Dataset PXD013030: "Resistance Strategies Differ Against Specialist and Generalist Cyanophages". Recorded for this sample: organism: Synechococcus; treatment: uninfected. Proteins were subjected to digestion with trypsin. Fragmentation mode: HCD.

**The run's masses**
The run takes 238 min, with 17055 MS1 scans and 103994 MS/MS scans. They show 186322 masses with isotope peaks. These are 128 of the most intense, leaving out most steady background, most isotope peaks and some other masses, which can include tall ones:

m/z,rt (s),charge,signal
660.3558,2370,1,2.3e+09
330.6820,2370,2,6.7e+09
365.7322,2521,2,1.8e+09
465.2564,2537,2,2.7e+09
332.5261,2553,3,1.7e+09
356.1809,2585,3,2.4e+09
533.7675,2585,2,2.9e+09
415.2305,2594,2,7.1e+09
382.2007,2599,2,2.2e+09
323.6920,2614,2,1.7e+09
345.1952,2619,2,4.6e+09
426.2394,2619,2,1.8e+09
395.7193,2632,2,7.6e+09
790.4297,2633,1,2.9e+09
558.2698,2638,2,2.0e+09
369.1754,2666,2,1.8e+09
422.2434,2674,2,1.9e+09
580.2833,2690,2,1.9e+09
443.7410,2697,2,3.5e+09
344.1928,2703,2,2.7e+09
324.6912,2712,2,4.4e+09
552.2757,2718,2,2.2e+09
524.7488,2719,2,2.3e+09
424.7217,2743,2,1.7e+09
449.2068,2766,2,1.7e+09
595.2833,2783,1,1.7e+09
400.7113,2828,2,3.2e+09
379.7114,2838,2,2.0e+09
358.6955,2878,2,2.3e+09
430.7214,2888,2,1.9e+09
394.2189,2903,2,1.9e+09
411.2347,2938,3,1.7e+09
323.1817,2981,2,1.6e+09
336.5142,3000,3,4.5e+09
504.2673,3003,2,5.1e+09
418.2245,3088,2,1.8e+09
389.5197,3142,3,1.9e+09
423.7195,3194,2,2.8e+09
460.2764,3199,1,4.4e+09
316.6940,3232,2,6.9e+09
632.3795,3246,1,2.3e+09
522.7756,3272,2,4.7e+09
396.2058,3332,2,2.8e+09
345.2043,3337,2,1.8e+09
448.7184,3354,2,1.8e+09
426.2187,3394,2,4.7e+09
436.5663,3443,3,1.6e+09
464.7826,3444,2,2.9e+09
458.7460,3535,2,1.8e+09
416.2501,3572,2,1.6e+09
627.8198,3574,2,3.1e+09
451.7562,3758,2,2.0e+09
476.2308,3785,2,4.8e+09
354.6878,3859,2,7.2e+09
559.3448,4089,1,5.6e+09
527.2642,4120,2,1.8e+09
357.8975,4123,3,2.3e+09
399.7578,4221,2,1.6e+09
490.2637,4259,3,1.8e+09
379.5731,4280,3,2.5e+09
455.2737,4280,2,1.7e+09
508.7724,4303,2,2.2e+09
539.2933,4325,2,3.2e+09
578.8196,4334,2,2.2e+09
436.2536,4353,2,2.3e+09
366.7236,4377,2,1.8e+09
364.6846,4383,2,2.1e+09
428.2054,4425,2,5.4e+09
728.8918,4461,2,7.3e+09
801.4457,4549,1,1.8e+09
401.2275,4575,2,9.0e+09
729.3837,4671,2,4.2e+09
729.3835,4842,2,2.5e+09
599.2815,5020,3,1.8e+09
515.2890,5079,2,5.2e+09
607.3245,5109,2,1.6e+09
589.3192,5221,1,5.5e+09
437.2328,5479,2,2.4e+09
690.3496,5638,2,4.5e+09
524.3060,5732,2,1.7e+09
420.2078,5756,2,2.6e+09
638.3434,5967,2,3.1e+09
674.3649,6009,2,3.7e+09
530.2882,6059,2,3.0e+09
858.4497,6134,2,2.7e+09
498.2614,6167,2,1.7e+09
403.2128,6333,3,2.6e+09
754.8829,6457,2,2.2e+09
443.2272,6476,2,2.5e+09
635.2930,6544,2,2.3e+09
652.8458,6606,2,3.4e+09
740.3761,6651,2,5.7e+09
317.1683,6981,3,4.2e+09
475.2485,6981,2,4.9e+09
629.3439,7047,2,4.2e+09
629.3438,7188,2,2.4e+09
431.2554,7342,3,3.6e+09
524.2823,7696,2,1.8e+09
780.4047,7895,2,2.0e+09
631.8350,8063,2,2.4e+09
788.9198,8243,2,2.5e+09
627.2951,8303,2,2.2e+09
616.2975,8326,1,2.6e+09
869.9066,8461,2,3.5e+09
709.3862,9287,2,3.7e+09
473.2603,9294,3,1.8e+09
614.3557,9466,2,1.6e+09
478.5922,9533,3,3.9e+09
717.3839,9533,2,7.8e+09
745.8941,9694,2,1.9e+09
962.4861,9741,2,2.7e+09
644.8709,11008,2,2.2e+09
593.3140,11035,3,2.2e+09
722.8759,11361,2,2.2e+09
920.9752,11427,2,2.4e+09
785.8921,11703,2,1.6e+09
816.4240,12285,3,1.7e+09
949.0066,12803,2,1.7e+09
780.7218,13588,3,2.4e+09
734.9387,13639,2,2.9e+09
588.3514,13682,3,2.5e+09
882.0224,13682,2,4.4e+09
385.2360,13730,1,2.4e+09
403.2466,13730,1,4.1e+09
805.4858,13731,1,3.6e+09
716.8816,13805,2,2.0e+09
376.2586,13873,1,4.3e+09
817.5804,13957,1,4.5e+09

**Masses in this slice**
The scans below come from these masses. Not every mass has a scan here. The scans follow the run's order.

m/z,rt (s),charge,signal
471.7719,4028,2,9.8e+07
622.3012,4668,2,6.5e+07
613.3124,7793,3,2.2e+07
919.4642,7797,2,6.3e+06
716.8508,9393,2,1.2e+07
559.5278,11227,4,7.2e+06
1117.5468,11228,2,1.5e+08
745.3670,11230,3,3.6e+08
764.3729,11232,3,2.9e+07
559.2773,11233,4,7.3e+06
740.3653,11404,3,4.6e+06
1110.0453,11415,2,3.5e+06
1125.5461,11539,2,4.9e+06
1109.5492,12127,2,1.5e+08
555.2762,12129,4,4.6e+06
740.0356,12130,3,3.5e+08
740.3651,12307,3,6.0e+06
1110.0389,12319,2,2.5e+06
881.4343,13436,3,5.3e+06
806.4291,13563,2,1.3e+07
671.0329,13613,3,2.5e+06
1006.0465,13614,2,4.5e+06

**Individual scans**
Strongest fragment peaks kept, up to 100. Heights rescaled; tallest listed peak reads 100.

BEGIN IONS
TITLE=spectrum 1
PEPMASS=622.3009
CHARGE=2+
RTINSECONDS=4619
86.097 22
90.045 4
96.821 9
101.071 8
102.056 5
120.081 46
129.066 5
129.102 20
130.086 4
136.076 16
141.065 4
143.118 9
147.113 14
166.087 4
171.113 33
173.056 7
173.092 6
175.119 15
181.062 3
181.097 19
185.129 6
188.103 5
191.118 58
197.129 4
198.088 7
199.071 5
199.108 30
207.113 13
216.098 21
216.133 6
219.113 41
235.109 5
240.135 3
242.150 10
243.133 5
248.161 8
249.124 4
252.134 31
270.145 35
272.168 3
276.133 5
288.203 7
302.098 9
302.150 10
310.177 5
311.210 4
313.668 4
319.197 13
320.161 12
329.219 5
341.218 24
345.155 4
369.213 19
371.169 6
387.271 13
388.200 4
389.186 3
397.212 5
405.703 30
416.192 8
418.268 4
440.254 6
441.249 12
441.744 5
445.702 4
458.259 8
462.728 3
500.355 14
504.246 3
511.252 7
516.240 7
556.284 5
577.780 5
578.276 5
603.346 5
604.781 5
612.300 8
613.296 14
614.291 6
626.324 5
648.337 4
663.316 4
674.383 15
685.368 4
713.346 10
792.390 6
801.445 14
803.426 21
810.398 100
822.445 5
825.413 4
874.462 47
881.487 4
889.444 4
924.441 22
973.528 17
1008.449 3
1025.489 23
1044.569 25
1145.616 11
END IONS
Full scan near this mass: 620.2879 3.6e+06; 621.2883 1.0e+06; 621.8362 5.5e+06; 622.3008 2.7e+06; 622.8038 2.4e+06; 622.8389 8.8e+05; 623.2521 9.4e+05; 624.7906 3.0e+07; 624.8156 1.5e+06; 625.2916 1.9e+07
Best hit: AFTNPTTNSYK (high, 99%)
Peak assignments:
120.081 → Imm-F
129.102 → y1-H2O
130.086 → y1-NH3
136.076 → Imm-Y
147.113 → y1
191.118 → a2
219.113 → b2
302.150 → b3-H2O
310.177 → y2
320.161 → b3
397.212 → y3
405.703 → y7²⁺
416.192 → b4-H2O
462.728 → y8²⁺
504.246 → y9-H2O²⁺
511.252 → y4
577.780 → y10-H2O²⁺
578.276 → y10-NH3²⁺
612.300 → y5
613.296 → parent-H2O²⁺
614.291 → b6-H2O
713.346 → y6
792.390 → y7-H2O
810.398 → y7
924.441 → y8
1025.489 → y9

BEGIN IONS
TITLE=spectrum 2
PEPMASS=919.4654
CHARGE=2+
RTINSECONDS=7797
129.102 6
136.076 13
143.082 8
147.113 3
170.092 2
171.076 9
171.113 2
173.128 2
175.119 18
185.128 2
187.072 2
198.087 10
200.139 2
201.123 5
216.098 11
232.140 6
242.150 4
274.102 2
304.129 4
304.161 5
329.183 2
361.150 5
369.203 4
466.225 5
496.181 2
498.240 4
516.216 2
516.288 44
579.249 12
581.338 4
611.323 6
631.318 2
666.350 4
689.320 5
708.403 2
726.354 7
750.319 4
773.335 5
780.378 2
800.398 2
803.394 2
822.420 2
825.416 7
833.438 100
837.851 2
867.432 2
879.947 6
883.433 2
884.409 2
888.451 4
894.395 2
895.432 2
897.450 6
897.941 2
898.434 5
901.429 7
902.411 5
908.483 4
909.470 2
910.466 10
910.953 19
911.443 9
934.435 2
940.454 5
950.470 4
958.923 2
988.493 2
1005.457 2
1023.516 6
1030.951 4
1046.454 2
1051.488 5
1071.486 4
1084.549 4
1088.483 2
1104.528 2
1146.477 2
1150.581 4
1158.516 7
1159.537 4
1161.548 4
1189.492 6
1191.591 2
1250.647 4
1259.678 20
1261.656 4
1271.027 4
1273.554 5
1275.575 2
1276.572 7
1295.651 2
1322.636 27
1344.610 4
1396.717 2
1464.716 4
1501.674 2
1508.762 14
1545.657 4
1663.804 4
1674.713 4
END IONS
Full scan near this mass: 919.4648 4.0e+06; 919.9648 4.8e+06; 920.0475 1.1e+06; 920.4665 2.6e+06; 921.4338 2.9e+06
Best hit: GDSYRPVIFTADAAQAR (high, 99%)
Peak assignments:
136.076 → Imm-Y
143.082 → int(AA)
175.119 → y1
187.072 → int(AD)
516.288 → y5
579.249 → b5
631.318 → y6
708.403 → y13²⁺
803.394 → y8
833.438 → y15²⁺
888.451 → b8
910.466 → parent-H2O²⁺
910.953 → parent-NH3²⁺
950.470 → y9
1259.678 → y12
1322.636 → b12
1464.716 → b14
1663.804 → b16

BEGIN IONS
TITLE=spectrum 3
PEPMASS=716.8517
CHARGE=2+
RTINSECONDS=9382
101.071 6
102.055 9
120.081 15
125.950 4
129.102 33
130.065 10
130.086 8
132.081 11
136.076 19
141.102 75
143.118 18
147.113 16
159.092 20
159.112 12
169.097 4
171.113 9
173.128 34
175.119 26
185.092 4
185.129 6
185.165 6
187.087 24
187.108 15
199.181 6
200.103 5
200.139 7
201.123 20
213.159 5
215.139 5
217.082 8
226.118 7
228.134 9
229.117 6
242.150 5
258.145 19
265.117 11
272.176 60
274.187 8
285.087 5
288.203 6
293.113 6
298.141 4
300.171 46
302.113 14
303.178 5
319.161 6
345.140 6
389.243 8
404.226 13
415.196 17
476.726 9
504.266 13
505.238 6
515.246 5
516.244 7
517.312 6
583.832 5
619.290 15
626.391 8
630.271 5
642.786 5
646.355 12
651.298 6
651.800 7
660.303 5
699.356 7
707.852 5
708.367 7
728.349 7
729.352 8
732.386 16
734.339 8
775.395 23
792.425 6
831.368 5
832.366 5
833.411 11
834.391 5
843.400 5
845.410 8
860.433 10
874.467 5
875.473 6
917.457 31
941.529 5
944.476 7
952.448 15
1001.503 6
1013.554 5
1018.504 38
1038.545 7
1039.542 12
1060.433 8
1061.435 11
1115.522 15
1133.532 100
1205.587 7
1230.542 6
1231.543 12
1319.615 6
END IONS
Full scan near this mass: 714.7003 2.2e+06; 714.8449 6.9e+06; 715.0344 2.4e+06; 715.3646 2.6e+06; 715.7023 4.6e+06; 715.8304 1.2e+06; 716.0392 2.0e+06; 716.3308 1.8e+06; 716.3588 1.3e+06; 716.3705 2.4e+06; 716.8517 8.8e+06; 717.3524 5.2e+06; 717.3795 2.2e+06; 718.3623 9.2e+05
Best hit: LWDTGQLDDLEK (high, 99%)
Peak assignments:
101.071 → Imm-Q
102.055 → Imm-E
129.102 → y1-H2O
130.086 → y1-NH3
147.113 → y1
159.092 → Imm-W
258.145 → y2-H2O
272.176 → a2
300.171 → b2
389.243 → y3
415.196 → b3
504.266 → y4
516.244 → b4
619.290 → y5
651.298 → y11-H2O²⁺
651.800 → y11-NH3²⁺
660.303 → y11²⁺
707.852 → parent-H2O²⁺
732.386 → y6
843.400 → y7-NH3
860.433 → y7
917.457 → y8
1018.504 → y9
1115.522 → y10-H2O
1133.532 → y10
1319.615 → y11

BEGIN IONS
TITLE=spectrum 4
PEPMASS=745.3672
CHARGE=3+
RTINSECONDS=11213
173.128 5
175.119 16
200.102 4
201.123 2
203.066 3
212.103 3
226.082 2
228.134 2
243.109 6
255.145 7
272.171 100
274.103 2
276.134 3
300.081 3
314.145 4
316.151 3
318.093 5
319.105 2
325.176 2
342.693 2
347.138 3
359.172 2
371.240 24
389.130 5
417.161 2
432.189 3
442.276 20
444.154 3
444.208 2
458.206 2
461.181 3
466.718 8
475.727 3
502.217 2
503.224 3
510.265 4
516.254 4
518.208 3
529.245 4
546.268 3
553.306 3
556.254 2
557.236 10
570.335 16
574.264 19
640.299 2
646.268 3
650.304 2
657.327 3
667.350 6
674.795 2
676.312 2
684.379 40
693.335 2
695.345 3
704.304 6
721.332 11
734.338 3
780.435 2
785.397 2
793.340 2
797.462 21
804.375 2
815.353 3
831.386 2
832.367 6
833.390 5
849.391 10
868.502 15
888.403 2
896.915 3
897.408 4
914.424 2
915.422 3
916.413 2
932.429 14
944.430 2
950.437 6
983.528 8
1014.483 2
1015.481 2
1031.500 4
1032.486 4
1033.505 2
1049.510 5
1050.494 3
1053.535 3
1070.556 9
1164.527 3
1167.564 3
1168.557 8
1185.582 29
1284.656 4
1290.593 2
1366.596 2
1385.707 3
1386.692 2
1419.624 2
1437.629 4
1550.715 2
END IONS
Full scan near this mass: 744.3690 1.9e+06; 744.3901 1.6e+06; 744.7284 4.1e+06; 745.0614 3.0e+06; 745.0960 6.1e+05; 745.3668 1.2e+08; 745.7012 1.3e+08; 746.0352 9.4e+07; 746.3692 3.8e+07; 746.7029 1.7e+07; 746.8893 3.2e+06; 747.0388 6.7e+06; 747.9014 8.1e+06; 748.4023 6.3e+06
Best hit: AAGM[+15.9949]NLFQTVDSDALNQAVPR (high, 99%)
Peak assignments:
173.128 → int(TV-CO)
175.119 → y1
200.102 → b3
201.123 → int(TV)
203.066 → int(DS)
228.134 → int(NL)
243.109 → int(NQ)
255.145 → y2-NH3
272.171 → y2
274.103 → int(SDA)
276.134 → int(FQ)
300.081 → int(DSD-H2O)
314.145 → int(NQA)
316.151 → int(TVD)
318.093 → int(DSD)
319.105 → int(GM[+15.9949]N)
342.693 → y6²⁺
347.138 → b4
371.240 → y3
389.130 → int(DSDA)
417.161 → int(VDSD)
432.189 → int(GM[+15.9949]NL)
442.276 → y4
444.154 → b5-NH3
444.208 → int(QTVD)
461.181 → b5
510.265 → b6-CH4SO
546.268 → a6
553.306 → y5-NH3
556.254 → b6-H2O
557.236 → b6-NH3
570.335 → y5
574.264 → b6
667.350 → y6-NH3
684.379 → y6
693.335 → a7
704.304 → b7-NH3
721.332 → b7
780.435 → y7-NH3
785.397 → b8-CH4SO
797.462 → y7
831.386 → b8-H2O
832.367 → b8-NH3
849.391 → b8
868.502 → y8
932.429 → b9-H2O
950.437 → b9
983.528 → y9
1031.500 → b10-H2O
1032.486 → b10-NH3
1049.510 → b10
1053.535 → y10-NH3
1070.556 → y10
1164.527 → b11
1167.564 → y11-H2O
1168.557 → y11-NH3
1185.582 → y11
1284.656 → y12
1366.596 → b13
1385.707 → y13
1419.624 → b14-H2O
1437.629 → b14
1550.715 → b15

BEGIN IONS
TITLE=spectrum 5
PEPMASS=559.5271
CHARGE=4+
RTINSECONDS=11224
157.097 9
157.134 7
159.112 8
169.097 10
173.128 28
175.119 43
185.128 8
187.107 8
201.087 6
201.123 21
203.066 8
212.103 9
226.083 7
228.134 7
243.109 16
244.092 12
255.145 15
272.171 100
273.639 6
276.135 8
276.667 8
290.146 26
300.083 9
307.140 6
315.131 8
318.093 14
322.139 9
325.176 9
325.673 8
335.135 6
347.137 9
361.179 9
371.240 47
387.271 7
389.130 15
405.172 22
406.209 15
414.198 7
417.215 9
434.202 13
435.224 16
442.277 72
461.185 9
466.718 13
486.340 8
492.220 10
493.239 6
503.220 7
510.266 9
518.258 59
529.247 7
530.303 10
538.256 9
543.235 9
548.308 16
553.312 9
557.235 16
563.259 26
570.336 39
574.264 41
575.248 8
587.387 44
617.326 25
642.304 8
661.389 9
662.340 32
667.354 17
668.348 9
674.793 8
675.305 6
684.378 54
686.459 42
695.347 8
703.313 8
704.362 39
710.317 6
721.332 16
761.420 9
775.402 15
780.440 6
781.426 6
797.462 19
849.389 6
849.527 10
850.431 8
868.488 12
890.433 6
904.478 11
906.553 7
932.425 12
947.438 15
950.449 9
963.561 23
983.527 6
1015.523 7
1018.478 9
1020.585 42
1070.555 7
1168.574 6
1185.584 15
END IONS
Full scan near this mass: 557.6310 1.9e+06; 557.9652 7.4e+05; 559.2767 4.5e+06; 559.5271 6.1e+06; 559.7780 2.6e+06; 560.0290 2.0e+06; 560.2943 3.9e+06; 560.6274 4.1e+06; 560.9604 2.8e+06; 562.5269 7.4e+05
Best hit: AAGM[+15.9949]NLFQTVDSDALNQAVPR as its M+1 isotope (high, 99%)
Peak assignments:
175.119 → y1
255.145 → y2-NH3
272.171 → y2
300.083 → int(DSD-H2O)
318.093 → int(DSD)
347.137 → b4
371.240 → y3
389.130 → int(DSDA)
414.198 → int(DALN)
442.277 → y4
461.185 → b5
510.266 → b6-CH4SO
553.312 → y5-NH3
557.235 → b6-NH3
570.336 → y5
574.264 → b6
667.354 → y6-NH3
684.378 → y6
721.332 → b7
780.440 → y7-NH3
797.462 → y7
849.389 → b8
932.425 → b9-H2O
983.527 → y9
1070.555 → y10
1185.584 → y11

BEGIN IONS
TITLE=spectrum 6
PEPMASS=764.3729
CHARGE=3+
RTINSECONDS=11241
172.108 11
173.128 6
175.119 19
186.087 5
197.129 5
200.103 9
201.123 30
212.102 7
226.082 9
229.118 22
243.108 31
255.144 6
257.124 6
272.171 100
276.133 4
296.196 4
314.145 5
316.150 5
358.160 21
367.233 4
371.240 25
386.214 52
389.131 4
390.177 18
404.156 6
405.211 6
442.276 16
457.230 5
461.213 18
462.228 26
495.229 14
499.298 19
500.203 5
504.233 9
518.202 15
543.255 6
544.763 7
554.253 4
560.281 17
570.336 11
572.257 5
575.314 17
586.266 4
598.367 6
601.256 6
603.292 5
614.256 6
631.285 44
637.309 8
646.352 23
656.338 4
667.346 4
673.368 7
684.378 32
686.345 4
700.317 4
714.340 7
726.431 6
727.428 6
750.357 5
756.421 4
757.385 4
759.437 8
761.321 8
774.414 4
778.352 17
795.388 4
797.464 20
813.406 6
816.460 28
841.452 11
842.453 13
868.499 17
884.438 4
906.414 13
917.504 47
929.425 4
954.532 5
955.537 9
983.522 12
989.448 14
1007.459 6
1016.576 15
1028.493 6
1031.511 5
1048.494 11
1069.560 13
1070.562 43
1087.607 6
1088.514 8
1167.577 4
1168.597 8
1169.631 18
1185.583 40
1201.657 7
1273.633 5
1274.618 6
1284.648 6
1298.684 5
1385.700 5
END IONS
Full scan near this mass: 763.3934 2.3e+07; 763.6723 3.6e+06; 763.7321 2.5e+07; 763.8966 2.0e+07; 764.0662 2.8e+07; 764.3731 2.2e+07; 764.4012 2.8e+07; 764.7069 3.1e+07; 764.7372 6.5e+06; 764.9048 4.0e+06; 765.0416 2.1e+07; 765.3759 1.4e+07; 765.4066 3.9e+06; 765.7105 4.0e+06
Against scan 4, this peptide measures about 57.02 Da heavier. Recurring here: that scan's y6, y7, y8, y9, y10, y11, y12 and y13. Shifted by that mass: scan 4's b3 to 257.124, b4 to 404.156, b5 to 518.202, b6 to 631.285, b7 to 778.352.
Best hit: [+57.0215]-AAGM[+15.9949]NLFQTVDSDALNQAVPR (low, 50%)
Peak assignments:
172.108 → a2
173.128 → int(TV-CO)
175.119 → y1
197.129 → int(VP)
200.103 → b2
201.123 → int(TV)
243.108 → int(NQ)
255.144 → y2-NH3
257.124 → b3
272.171 → y2
276.133 → int(FQ)
314.145 → int(NQA)
316.150 → int(TVD)
371.240 → y3
389.131 → int(DSDA)
404.156 → b4
442.276 → y4
518.202 → b5
570.336 → y5
603.292 → a6
614.256 → b6-NH3
631.285 → b6
667.346 → y6-NH3
684.378 → y6
750.357 → a7
757.385 → y14²⁺
761.321 → b7-NH3
778.352 → b7
797.464 → y7
868.499 → y8
906.414 → b8
983.522 → y9
989.448 → b9-H2O
1007.459 → b9
1070.562 → y10
1088.514 → b10-H2O
1167.577 → y11-H2O
1185.583 → y11
1284.648 → y12
1385.700 → y13

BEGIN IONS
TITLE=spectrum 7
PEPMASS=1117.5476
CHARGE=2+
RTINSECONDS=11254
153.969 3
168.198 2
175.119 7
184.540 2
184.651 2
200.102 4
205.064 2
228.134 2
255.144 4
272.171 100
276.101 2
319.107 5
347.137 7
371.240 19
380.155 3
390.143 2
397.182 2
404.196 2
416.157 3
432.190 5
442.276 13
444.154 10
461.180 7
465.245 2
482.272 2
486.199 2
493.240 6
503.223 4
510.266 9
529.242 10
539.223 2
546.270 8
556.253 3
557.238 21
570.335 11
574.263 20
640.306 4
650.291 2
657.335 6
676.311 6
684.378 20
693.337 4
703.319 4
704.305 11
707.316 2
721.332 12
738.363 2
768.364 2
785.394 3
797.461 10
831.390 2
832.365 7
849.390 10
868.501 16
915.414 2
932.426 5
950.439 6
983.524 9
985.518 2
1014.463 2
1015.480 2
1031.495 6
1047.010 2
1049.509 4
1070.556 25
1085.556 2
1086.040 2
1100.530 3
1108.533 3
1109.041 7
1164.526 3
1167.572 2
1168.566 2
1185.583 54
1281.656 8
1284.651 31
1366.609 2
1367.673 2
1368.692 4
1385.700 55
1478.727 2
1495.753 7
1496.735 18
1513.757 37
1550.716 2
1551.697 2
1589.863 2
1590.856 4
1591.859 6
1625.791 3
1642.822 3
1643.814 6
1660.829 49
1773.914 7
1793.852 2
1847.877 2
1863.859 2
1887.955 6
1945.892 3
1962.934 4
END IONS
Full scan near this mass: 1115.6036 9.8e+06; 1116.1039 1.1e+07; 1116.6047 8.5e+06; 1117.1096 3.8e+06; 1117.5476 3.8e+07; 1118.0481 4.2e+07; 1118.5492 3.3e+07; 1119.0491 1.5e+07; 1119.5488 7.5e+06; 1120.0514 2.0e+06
Same neutral mass as scan 4, at another charge. Recurring here: that scan's y6, y7, y8, y9, y10, y11, y12 and y13.
Best hit: AAGM[+15.9949]NLFQTVDSDALNQAVPR (high, 99%)
Peak assignments:
175.119 → y1
200.102 → b3
205.064 → int(GM[+15.9949])
228.134 → int(NL)
255.144 → y2-NH3
272.171 → y2
276.101 → int(AGM[+15.9949])
319.107 → int(GM[+15.9949]N)
347.137 → b4
371.240 → y3
390.143 → int(AGM[+15.9949]N)
397.182 → b5-CH4SO
432.190 → int(GM[+15.9949]NL)
442.276 → y4
444.154 → b5-NH3
461.180 → b5
510.266 → b6-CH4SO
546.270 → a6
556.253 → b6-H2O
557.238 → b6-NH3
570.335 → y5
574.263 → b6
657.335 → b7-CH4SO
684.378 → y6
693.337 → a7
703.319 → b7-H2O
704.305 → b7-NH3
721.332 → b7
785.394 → b8-CH4SO
797.461 → y7
832.365 → b8-NH3
849.390 → b8
868.501 → y8
932.426 → b9-H2O
950.439 → b9
983.524 → y9
1031.495 → b10-H2O
1049.509 → b10
1070.556 → y10
1100.530 → b11-CH4SO
1108.533 → parent-H2O²⁺
1109.041 → parent-NH3²⁺
1164.526 → b11
1167.572 → y11-H2O
1168.566 → y11-NH3
1185.583 → y11
1284.651 → y12
1385.700 → y13
1495.753 → y14-H2O
1496.735 → y14-NH3
1513.757 → y14
1550.716 → b15
1642.822 → y15-H2O
1643.814 → y15-H2O M+1
1660.829 → y15
1773.914 → y16
1863.859 → b18
1887.955 → y17
1945.892 → b19-NH3
1962.934 → b19

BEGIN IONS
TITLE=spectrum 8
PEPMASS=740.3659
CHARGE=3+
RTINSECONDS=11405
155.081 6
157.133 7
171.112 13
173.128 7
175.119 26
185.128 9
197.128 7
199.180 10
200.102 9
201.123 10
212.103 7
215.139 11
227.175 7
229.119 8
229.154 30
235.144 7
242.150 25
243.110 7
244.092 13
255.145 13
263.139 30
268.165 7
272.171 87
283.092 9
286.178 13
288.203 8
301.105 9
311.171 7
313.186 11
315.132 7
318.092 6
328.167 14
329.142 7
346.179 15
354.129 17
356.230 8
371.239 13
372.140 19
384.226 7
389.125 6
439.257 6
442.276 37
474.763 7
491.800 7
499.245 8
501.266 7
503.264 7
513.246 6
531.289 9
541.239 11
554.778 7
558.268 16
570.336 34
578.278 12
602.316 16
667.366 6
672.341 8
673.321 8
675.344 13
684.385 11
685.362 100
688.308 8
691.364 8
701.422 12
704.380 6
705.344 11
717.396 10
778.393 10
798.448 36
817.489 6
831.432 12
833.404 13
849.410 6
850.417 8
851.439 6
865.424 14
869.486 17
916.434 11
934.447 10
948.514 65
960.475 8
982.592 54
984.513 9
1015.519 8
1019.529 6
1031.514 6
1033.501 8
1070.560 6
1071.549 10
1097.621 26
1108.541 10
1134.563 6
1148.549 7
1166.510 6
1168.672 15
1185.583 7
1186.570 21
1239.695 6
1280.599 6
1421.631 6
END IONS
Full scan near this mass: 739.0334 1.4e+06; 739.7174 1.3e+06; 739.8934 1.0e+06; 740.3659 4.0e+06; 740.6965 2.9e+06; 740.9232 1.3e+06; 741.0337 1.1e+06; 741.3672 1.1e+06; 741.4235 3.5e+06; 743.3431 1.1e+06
Against scan 4, this peptide measures about 15.00 Da lighter. The peaks in common include scan 4's b3, y1, y2, y3, y4 and y5.
Best hit: AAGMNLFQTVDSDALN[+0.9840]QAVPR (high, 98%)
Peak assignments:
175.119 → y1
200.102 → b3
255.145 → y2-NH3
268.165 → int(AVP)
272.171 → y2
315.132 → int(N[+0.9840]QA)
318.092 → int(DSD)
371.239 → y3
442.276 → y4
503.264 → int(NLFQ)
541.239 → b6-NH3
558.268 → b6
570.336 → y5
685.362 → y6
688.308 → b7-NH3
705.344 → b7
798.448 → y7
833.404 → b8
869.486 → y8
916.434 → b9-H2O
934.447 → b9
984.513 → y9
1033.501 → b10
1071.549 → y10
1148.549 → b11
1186.570 → y11
1421.631 → b14

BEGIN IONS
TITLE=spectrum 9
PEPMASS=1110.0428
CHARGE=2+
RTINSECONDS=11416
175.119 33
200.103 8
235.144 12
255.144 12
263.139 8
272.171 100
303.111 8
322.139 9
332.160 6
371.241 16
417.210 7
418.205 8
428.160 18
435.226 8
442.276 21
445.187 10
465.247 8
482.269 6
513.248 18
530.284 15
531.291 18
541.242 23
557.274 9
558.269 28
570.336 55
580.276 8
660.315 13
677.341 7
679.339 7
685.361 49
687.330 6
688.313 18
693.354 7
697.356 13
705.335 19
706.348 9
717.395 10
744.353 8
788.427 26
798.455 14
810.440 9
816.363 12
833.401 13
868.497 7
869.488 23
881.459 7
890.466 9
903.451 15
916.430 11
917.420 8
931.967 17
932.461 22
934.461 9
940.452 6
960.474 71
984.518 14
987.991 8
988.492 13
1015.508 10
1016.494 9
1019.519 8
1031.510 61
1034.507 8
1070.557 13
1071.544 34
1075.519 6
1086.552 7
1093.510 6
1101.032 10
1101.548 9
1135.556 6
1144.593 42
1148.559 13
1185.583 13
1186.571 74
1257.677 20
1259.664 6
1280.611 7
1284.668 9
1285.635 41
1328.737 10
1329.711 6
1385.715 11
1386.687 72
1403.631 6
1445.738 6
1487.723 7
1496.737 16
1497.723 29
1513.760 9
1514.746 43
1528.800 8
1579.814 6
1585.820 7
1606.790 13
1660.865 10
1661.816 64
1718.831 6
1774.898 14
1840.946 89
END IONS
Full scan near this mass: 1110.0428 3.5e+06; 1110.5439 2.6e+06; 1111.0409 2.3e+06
The same neutral mass as scan 8, in a different charge state and at about the same time. The peaks in common include that scan's y4, y5, y6, y7, y8, y9, y10 and y11.
Best hit: AAGMNLFQTVDSDALN[+0.9840]QAVPR (high, 98%)
Peak assignments:
175.119 → y1
200.103 → b3
255.144 → y2-NH3
272.171 → y2
303.111 → int(GMN)
371.241 → y3
428.160 → b5-NH3
442.276 → y4
445.187 → b5
541.242 → b6-NH3
558.269 → b6
570.336 → y5
677.341 → a7
685.361 → y6
687.330 → b7-H2O
688.313 → b7-NH3
705.335 → b7
798.455 → y7
816.363 → b8-NH3
833.401 → b8
869.488 → y8
916.430 → b9-H2O
917.420 → b9-NH3
934.461 → b9
984.518 → y9
1015.508 → b10-H2O
1016.494 → b10-NH3
1071.544 → y10
1101.032 → parent-H2O²⁺
1101.548 → parent-NH3²⁺
1148.559 → b11
1186.571 → y11
1285.635 → y12
1386.687 → y13
1403.631 → b14-H2O
1496.737 → y14-H2O
1497.723 → y14-NH3
1514.746 → y14
1661.816 → y15
1774.898 → y16

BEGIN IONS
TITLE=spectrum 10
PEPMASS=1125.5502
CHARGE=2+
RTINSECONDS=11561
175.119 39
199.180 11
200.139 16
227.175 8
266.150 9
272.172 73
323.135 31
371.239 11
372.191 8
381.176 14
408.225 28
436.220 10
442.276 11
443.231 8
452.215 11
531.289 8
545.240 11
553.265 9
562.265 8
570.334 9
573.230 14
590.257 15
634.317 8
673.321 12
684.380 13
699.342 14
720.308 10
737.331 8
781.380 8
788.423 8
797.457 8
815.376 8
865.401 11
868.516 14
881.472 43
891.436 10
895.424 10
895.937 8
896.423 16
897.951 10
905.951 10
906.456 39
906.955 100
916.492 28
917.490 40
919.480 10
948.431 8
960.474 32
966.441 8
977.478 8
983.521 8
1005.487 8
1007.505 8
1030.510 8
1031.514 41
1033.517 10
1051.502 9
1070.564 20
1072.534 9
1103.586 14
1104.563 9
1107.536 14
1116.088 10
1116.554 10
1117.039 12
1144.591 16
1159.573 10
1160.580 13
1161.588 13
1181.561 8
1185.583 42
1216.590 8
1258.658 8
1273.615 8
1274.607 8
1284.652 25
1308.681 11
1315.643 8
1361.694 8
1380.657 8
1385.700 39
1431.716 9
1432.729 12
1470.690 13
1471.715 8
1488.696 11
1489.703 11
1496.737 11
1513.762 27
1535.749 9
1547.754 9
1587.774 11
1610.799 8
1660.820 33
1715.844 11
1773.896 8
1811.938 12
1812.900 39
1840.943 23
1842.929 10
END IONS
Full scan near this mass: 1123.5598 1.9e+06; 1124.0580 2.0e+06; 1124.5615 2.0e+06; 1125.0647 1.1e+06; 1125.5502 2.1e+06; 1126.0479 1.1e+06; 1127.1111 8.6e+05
Compared with scan 7, the neutral mass is about 16.01 Da heavier. The peaks in common include scan 7's y9, y10, y11, y12, y13, y14, y15 and y16. Moved by the same mass: that scan's b6 to 590.257, b7 to 737.331, b8 to 865.401, b9 to 966.441.
Best hit: AAGM[+31.9898]NLFQTVDSDALNQAVPR (fairly high, 85%)
Peak assignments:
175.119 → y1
272.172 → y2
371.239 → y3
442.276 → y4
562.265 → a6
570.334 → y5
573.230 → b6-NH3
590.257 → b6
634.317 → y12-NH3²⁺
684.380 → y6
720.308 → b7-NH3
737.331 → b7
797.457 → y7
865.401 → b8
868.516 → y8
948.431 → b9-H2O
966.441 → b9
983.521 → y9
1070.564 → y10
1116.554 → parent-H2O²⁺
1117.039 → parent-NH3²⁺
1185.583 → y11
1284.652 → y12
1385.700 → y13
1496.737 → y14-NH3
1513.762 → y14
1660.820 → y15
1773.896 → y16

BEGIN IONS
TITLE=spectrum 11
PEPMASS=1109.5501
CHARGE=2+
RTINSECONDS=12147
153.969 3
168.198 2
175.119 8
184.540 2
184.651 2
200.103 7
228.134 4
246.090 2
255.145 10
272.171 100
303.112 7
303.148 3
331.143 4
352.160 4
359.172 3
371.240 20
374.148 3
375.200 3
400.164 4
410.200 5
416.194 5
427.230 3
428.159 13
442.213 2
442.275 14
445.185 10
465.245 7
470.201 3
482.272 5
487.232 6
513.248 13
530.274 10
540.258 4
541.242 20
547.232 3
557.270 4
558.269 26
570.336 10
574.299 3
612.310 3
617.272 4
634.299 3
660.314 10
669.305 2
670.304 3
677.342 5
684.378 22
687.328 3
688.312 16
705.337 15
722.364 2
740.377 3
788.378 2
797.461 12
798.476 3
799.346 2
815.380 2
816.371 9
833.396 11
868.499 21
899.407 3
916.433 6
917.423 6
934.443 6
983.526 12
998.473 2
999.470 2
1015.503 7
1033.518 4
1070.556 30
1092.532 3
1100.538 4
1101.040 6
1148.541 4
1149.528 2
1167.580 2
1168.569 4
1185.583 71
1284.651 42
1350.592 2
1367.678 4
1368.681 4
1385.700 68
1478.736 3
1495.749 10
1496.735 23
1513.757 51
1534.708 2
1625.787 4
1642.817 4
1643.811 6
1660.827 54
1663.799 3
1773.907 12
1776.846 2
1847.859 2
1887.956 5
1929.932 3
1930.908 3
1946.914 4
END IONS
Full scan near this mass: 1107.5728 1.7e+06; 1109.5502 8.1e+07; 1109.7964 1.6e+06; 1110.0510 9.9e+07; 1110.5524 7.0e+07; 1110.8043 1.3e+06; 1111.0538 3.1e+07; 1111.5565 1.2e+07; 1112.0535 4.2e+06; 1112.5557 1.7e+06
Against scan 9, the neutral mass is about 0.99 Da lighter. Recurring here: that scan's b8, b9, b11, y1, y2, y3, y4 and y5. Moved by the same mass: scan 9's y6 to 684.378, y7 to 797.461, y8 to 868.499, y9 to 983.526, y10 to 1070.556.
Best hit: AAGMNLFQTVDSDALNQAVPR (high, 99%)
Peak assignments:
175.119 → y1
200.103 → b3
228.134 → int(NL)
246.090 → int(MN)
255.145 → y2-NH3
272.171 → y2
303.112 → int(GMN)
303.148 → a4
331.143 → b4
359.172 → int(MNL)
371.240 → y3
374.148 → int(AGMN)
375.200 → int(NLF)
416.194 → int(GMNL)
427.230 → int(ALNQ)
428.159 → b5-NH3
442.275 → y4
445.185 → b5
530.274 → a6
540.258 → b6-H2O
541.242 → b6-NH3
558.269 → b6
570.336 → y5
677.342 → a7
684.378 → y6
687.328 → b7-H2O
688.312 → b7-NH3
705.337 → b7
797.461 → y7
815.380 → b8-H2O
816.371 → b8-NH3
833.396 → b8
868.499 → y8
916.433 → b9-H2O
917.423 → b9-NH3
934.443 → b9
983.526 → y9
1015.503 → b10-H2O
1033.518 → b10
1070.556 → y10
1100.538 → parent-H2O²⁺
1101.040 → parent-NH3²⁺
1148.541 → b11
1167.580 → y11-H2O
1185.583 → y11
1284.651 → y12
1350.592 → b13
1367.678 → y13-H2O
1368.681 → y13-NH3
1385.700 → y13
1495.749 → y14-H2O
1496.735 → y14-NH3
1513.757 → y14
1534.708 → b15
1642.817 → y15-H2O
1643.811 → y15-NH3
1660.827 → y15
1773.907 → y16
1847.859 → b18
1887.956 → y17
1946.914 → b19

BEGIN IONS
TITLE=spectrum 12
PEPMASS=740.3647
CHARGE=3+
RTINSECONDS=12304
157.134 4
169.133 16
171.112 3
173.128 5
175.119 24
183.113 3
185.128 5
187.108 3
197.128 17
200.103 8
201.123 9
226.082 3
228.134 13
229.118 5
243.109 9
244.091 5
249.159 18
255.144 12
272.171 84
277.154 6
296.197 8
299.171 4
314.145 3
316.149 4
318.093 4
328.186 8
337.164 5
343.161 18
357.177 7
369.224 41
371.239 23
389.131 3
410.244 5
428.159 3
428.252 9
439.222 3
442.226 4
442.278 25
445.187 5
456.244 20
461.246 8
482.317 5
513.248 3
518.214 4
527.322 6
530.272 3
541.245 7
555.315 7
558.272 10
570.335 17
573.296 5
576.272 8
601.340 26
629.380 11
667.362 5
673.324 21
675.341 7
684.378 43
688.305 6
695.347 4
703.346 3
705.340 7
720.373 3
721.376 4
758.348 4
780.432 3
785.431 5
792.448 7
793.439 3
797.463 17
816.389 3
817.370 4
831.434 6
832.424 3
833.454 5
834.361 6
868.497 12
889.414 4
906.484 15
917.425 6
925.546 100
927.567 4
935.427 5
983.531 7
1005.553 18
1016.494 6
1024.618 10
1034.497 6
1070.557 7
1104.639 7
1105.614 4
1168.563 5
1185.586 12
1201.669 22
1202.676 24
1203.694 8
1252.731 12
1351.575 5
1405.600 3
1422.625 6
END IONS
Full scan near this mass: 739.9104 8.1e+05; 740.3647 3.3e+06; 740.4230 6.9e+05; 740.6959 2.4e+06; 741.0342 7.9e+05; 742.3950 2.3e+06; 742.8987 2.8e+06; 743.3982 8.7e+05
Same neutral mass as scan 9, in a different charge state, but 15 min later. A modification may sit on another residue here, which would move the fragments between the two sites. Recurring here: scan 9's b5, b6, b7, y1, y2, y3, y4 and y5.
Best hit: AAGMNLFQ[+0.9840]TVDSDALNQAVPR (fairly high, 95%)
Peak assignments:
175.119 → y1
200.103 → b3
255.144 → y2-NH3
272.171 → y2
277.154 → y5-NH3²⁺
299.171 → int(ALN)
314.145 → int(NQA)
316.149 → int(TVD)
318.093 → int(DSD)
371.239 → y3
389.131 → int(DSDA)
428.159 → b5-NH3
442.278 → y4
445.187 → b5
530.272 → a6
541.245 → b6-NH3
558.272 → b6
570.335 → y5
684.378 → y6
688.305 → b7-NH3
705.340 → b7
780.432 → y7-NH3
797.463 → y7
868.497 → y8
917.425 → b9-H2O
935.427 → b9
983.531 → y9
1016.494 → b10-H2O
1034.497 → b10
1070.557 → y10
1168.563 → y11-NH3
1185.586 → y11
1351.575 → b13
1405.600 → b14-NH3
1422.625 → b14

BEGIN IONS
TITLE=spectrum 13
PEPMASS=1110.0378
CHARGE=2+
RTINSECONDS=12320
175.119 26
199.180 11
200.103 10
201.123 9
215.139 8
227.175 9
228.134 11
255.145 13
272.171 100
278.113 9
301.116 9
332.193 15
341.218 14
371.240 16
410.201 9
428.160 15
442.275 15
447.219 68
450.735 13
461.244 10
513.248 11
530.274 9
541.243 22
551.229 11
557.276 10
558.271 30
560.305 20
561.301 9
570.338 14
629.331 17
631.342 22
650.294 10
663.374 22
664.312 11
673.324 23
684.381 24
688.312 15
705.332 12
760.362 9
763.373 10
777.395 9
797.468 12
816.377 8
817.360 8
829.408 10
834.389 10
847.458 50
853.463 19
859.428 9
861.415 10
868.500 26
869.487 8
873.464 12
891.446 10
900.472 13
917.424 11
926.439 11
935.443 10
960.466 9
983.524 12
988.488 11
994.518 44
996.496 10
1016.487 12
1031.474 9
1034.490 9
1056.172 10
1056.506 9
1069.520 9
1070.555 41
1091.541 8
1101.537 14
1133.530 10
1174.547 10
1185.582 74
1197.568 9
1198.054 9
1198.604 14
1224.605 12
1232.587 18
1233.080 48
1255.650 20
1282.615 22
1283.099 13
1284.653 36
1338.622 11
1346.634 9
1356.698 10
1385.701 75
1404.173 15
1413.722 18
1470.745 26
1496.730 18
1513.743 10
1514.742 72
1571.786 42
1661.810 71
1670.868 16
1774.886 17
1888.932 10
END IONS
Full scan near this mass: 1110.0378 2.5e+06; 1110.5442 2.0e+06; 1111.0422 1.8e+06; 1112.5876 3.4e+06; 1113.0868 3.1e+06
Same precursor as scan 9, but 15 min later. A modification may sit on another residue here, which would move the fragments between the two sites. Shared peaks include scan 9's y1, y2, y3, y4, y5, y14, y15 and y16.
Best hit: AAGMNLFQ[+0.9840]TVDSDALNQAVPR (high, 99%)
Peak assignments:
175.119 → y1
200.103 → b3
201.123 → int(TV)
228.134 → int(NL)
255.145 → y2-NH3
272.171 → y2
371.240 → y3
428.160 → b5-NH3
442.275 → y4
530.274 → a6
541.243 → b6-NH3
558.271 → b6
570.338 → y5
684.381 → y6
688.312 → b7-NH3
705.332 → b7
797.468 → y7
816.377 → b8-H2O
817.360 → b8-NH3
834.389 → b8
868.500 → y8
917.424 → b9-H2O
935.443 → b9
983.524 → y9
1016.487 → b10-H2O
1034.490 → b10
1070.555 → y10
1101.537 → parent-NH3²⁺
1185.582 → y11
1284.653 → y12
1385.701 → y13
1496.730 → y14-H2O
1514.742 → y14
1661.810 → y15
1774.886 → y16
1888.932 → y17

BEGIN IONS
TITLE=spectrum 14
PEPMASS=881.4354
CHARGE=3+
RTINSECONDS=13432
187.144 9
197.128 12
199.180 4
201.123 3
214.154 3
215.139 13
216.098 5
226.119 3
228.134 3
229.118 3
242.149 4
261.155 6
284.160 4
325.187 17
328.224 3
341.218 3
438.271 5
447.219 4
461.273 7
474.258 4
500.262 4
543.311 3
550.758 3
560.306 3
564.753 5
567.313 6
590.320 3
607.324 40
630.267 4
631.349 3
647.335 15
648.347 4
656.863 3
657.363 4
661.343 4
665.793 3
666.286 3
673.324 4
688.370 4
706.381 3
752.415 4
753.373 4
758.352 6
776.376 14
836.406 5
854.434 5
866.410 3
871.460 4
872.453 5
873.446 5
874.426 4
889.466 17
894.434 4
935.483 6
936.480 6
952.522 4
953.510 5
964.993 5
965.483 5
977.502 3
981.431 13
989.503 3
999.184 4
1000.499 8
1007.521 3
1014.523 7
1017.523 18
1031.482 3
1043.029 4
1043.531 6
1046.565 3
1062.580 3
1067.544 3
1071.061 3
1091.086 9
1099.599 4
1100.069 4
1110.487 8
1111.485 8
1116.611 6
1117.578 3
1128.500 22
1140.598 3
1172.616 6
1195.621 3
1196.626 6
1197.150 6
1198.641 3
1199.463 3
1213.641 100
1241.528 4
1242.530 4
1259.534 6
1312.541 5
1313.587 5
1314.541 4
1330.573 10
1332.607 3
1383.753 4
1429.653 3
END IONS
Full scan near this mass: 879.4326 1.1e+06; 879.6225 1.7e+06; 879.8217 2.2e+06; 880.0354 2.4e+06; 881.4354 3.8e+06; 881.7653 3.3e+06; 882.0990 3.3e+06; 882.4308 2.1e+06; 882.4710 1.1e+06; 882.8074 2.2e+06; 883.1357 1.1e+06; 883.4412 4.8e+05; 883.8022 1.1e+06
Best hit: TLINTYC[+57.0215]DFMAVPVQLEGETVNK (high, 99%)
Peak assignments:
187.144 → a2
197.128 → b2-H2O
201.123 → int(TV)
214.154 → int(QL-CO)
215.139 → b2
216.098 → int(NT)
228.134 → int(IN)
242.149 → int(QL)
261.155 → y2
325.187 → int(PVQ)
328.224 → b3
341.218 → int(LIN)
438.271 → int(PVQL)
461.273 → y4
500.262 → y9-H2O²⁺
543.311 → b5
567.313 → int(PVQLE)
590.320 → y5
607.324 → y11²⁺
647.335 → y6
648.347 → y12-NH3²⁺
656.863 → y12²⁺
657.363 → y12²⁺ M+1
688.370 → b6-H2O
706.381 → b6
776.376 → y7
866.410 → b7
871.460 → y8-H2O
872.453 → y8-NH3
889.466 → y8
981.431 → b8
1000.499 → y9-NH3
1017.523 → y9
1110.487 → b9-H2O
1111.485 → b9-NH3
1116.611 → y10
1128.500 → b9
1195.621 → y11-H2O
1196.626 → y11-NH3
1213.641 → y11
1241.528 → b10-H2O
1242.530 → b10-NH3
1259.534 → b10
1330.573 → b11
1383.753 → y13
1429.653 → b12

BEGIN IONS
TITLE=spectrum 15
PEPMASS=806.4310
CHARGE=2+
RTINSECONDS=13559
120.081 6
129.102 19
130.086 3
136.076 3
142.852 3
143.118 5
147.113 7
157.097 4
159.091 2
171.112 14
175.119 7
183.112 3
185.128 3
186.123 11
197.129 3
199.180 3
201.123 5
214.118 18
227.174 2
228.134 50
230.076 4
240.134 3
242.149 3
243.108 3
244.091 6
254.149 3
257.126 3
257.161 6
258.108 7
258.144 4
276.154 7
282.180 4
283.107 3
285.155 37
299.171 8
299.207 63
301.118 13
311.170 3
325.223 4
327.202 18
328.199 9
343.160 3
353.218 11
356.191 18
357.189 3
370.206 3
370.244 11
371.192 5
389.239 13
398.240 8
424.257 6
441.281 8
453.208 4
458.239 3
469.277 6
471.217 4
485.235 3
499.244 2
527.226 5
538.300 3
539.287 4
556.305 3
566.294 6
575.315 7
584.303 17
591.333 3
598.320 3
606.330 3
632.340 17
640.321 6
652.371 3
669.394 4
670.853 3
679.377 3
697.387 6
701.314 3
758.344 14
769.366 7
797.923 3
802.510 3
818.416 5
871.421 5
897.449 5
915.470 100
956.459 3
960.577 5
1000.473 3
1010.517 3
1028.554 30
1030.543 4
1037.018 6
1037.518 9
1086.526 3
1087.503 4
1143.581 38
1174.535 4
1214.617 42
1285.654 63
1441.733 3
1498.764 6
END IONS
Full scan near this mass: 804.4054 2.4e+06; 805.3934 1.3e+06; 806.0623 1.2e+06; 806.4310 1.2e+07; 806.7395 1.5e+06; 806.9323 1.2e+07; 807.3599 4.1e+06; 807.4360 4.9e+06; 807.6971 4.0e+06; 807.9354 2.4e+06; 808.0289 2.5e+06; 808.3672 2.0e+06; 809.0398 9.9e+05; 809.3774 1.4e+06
Best hit: IGGVAADLPWGWLEK (high, 99%)
Peak assignments:
129.102 → y1-H2O
130.086 → y1-NH3
143.118 → a2
147.113 → y1
157.097 → int(GV)
159.091 → Imm-W
171.112 → b2
214.118 → int(GGV)
228.134 → b3
242.149 → int(VAA)
258.108 → int(AAD)
258.144 → y2-H2O
276.154 → y2
285.155 → int(GGVA)
299.171 → int(GVAA)
299.207 → a4
327.202 → b4
357.189 → int(GWL)
370.244 → a5
371.192 → int(AADL)
389.239 → y3
398.240 → b5
441.281 → a6
458.239 → y7²⁺
469.277 → b6
556.305 → a7
566.294 → b7-H2O
575.315 → y4
584.303 → b7
632.340 → y5
640.321 → int(PWGWL)
669.394 → a8
679.377 → b8-H2O
697.387 → b8
769.366 → int(PWGWLE)
818.416 → y6
915.470 → y7
1028.554 → y8
1143.581 → y9
1214.617 → y10
1285.654 → y11
1441.733 → y13
1498.764 → y14

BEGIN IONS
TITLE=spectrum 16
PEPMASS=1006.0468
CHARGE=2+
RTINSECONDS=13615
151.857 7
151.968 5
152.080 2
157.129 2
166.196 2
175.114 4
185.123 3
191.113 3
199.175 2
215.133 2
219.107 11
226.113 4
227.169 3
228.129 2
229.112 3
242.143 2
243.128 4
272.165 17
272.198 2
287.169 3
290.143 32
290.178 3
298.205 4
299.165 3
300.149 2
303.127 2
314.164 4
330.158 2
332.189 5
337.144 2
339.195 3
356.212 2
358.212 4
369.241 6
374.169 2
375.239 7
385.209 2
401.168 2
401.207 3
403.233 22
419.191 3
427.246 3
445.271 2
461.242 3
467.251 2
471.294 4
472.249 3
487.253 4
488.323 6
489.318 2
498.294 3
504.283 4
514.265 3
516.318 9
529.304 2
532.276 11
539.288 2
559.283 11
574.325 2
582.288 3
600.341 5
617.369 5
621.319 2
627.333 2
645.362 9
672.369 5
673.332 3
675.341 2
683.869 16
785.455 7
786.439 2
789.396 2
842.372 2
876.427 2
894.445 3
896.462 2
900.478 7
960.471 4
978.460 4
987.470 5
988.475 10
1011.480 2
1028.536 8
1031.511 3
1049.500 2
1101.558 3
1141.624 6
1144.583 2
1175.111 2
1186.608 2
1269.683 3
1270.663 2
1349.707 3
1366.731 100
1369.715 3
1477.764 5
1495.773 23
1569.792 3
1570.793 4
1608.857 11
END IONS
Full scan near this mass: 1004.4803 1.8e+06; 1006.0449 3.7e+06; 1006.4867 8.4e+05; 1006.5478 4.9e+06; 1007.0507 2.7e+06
Best hit: AFALLEPQLQDLLSAEPR (high, 99%)
Peak assignments:
375.239 → a4
403.233 → b4
472.249 → y4
488.323 → a5
516.318 → b5
559.283 → y5
582.288 → int(PQLQD)
617.369 → a6
645.362 → b6
672.369 → y6
683.869 → y12²⁺
785.455 → y7
900.478 → y8
1028.536 → y9
1141.624 → y10
1269.683 → y11
1349.707 → y12-NH3
1366.731 → y12
1477.764 → y13-H2O
1495.773 → y13
1608.857 → y14

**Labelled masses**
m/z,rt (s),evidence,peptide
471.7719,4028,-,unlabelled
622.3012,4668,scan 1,AFTNPTTNSYK
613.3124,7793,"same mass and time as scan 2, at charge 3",GDSYRPVIFTADAAQAR
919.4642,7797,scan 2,GDSYRPVIFTADAAQAR
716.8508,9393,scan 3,LWDTGQLDDLEK
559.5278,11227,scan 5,AAGM[+15.9949]NLFQTVDSDALNQAVPR as its M+1 isotope
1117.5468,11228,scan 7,AAGM[+15.9949]NLFQTVDSDALNQAVPR
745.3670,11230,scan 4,AAGM[+15.9949]NLFQTVDSDALNQAVPR
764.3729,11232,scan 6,[+57.0215]-AAGM[+15.9949]NLFQTVDSDALNQAVPR (uncertain)
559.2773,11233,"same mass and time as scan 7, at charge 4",AAGM[+15.9949]NLFQTVDSDALNQAVPR
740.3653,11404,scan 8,AAGMNLFQTVDSDALN[+0.9840]QAVPR
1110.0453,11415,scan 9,AAGMNLFQTVDSDALN[+0.9840]QAVPR
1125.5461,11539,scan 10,AAGM[+31.9898]NLFQTVDSDALNQAVPR
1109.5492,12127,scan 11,AAGMNLFQTVDSDALNQAVPR
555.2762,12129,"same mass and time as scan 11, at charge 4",AAGMNLFQTVDSDALNQAVPR
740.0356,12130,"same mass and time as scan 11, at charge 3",AAGMNLFQTVDSDALNQAVPR
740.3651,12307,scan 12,AAGMNLFQ[+0.9840]TVDSDALNQAVPR
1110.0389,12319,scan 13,AAGMNLFQ[+0.9840]TVDSDALNQAVPR
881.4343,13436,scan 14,TLINTYC[+57.0215]DFMAVPVQLEGETVNK
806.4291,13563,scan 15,IGGVAADLPWGWLEK
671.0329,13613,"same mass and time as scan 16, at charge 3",AFALLEPQLQDLLSAEPR
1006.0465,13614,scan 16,AFALLEPQLQDLLSAEPR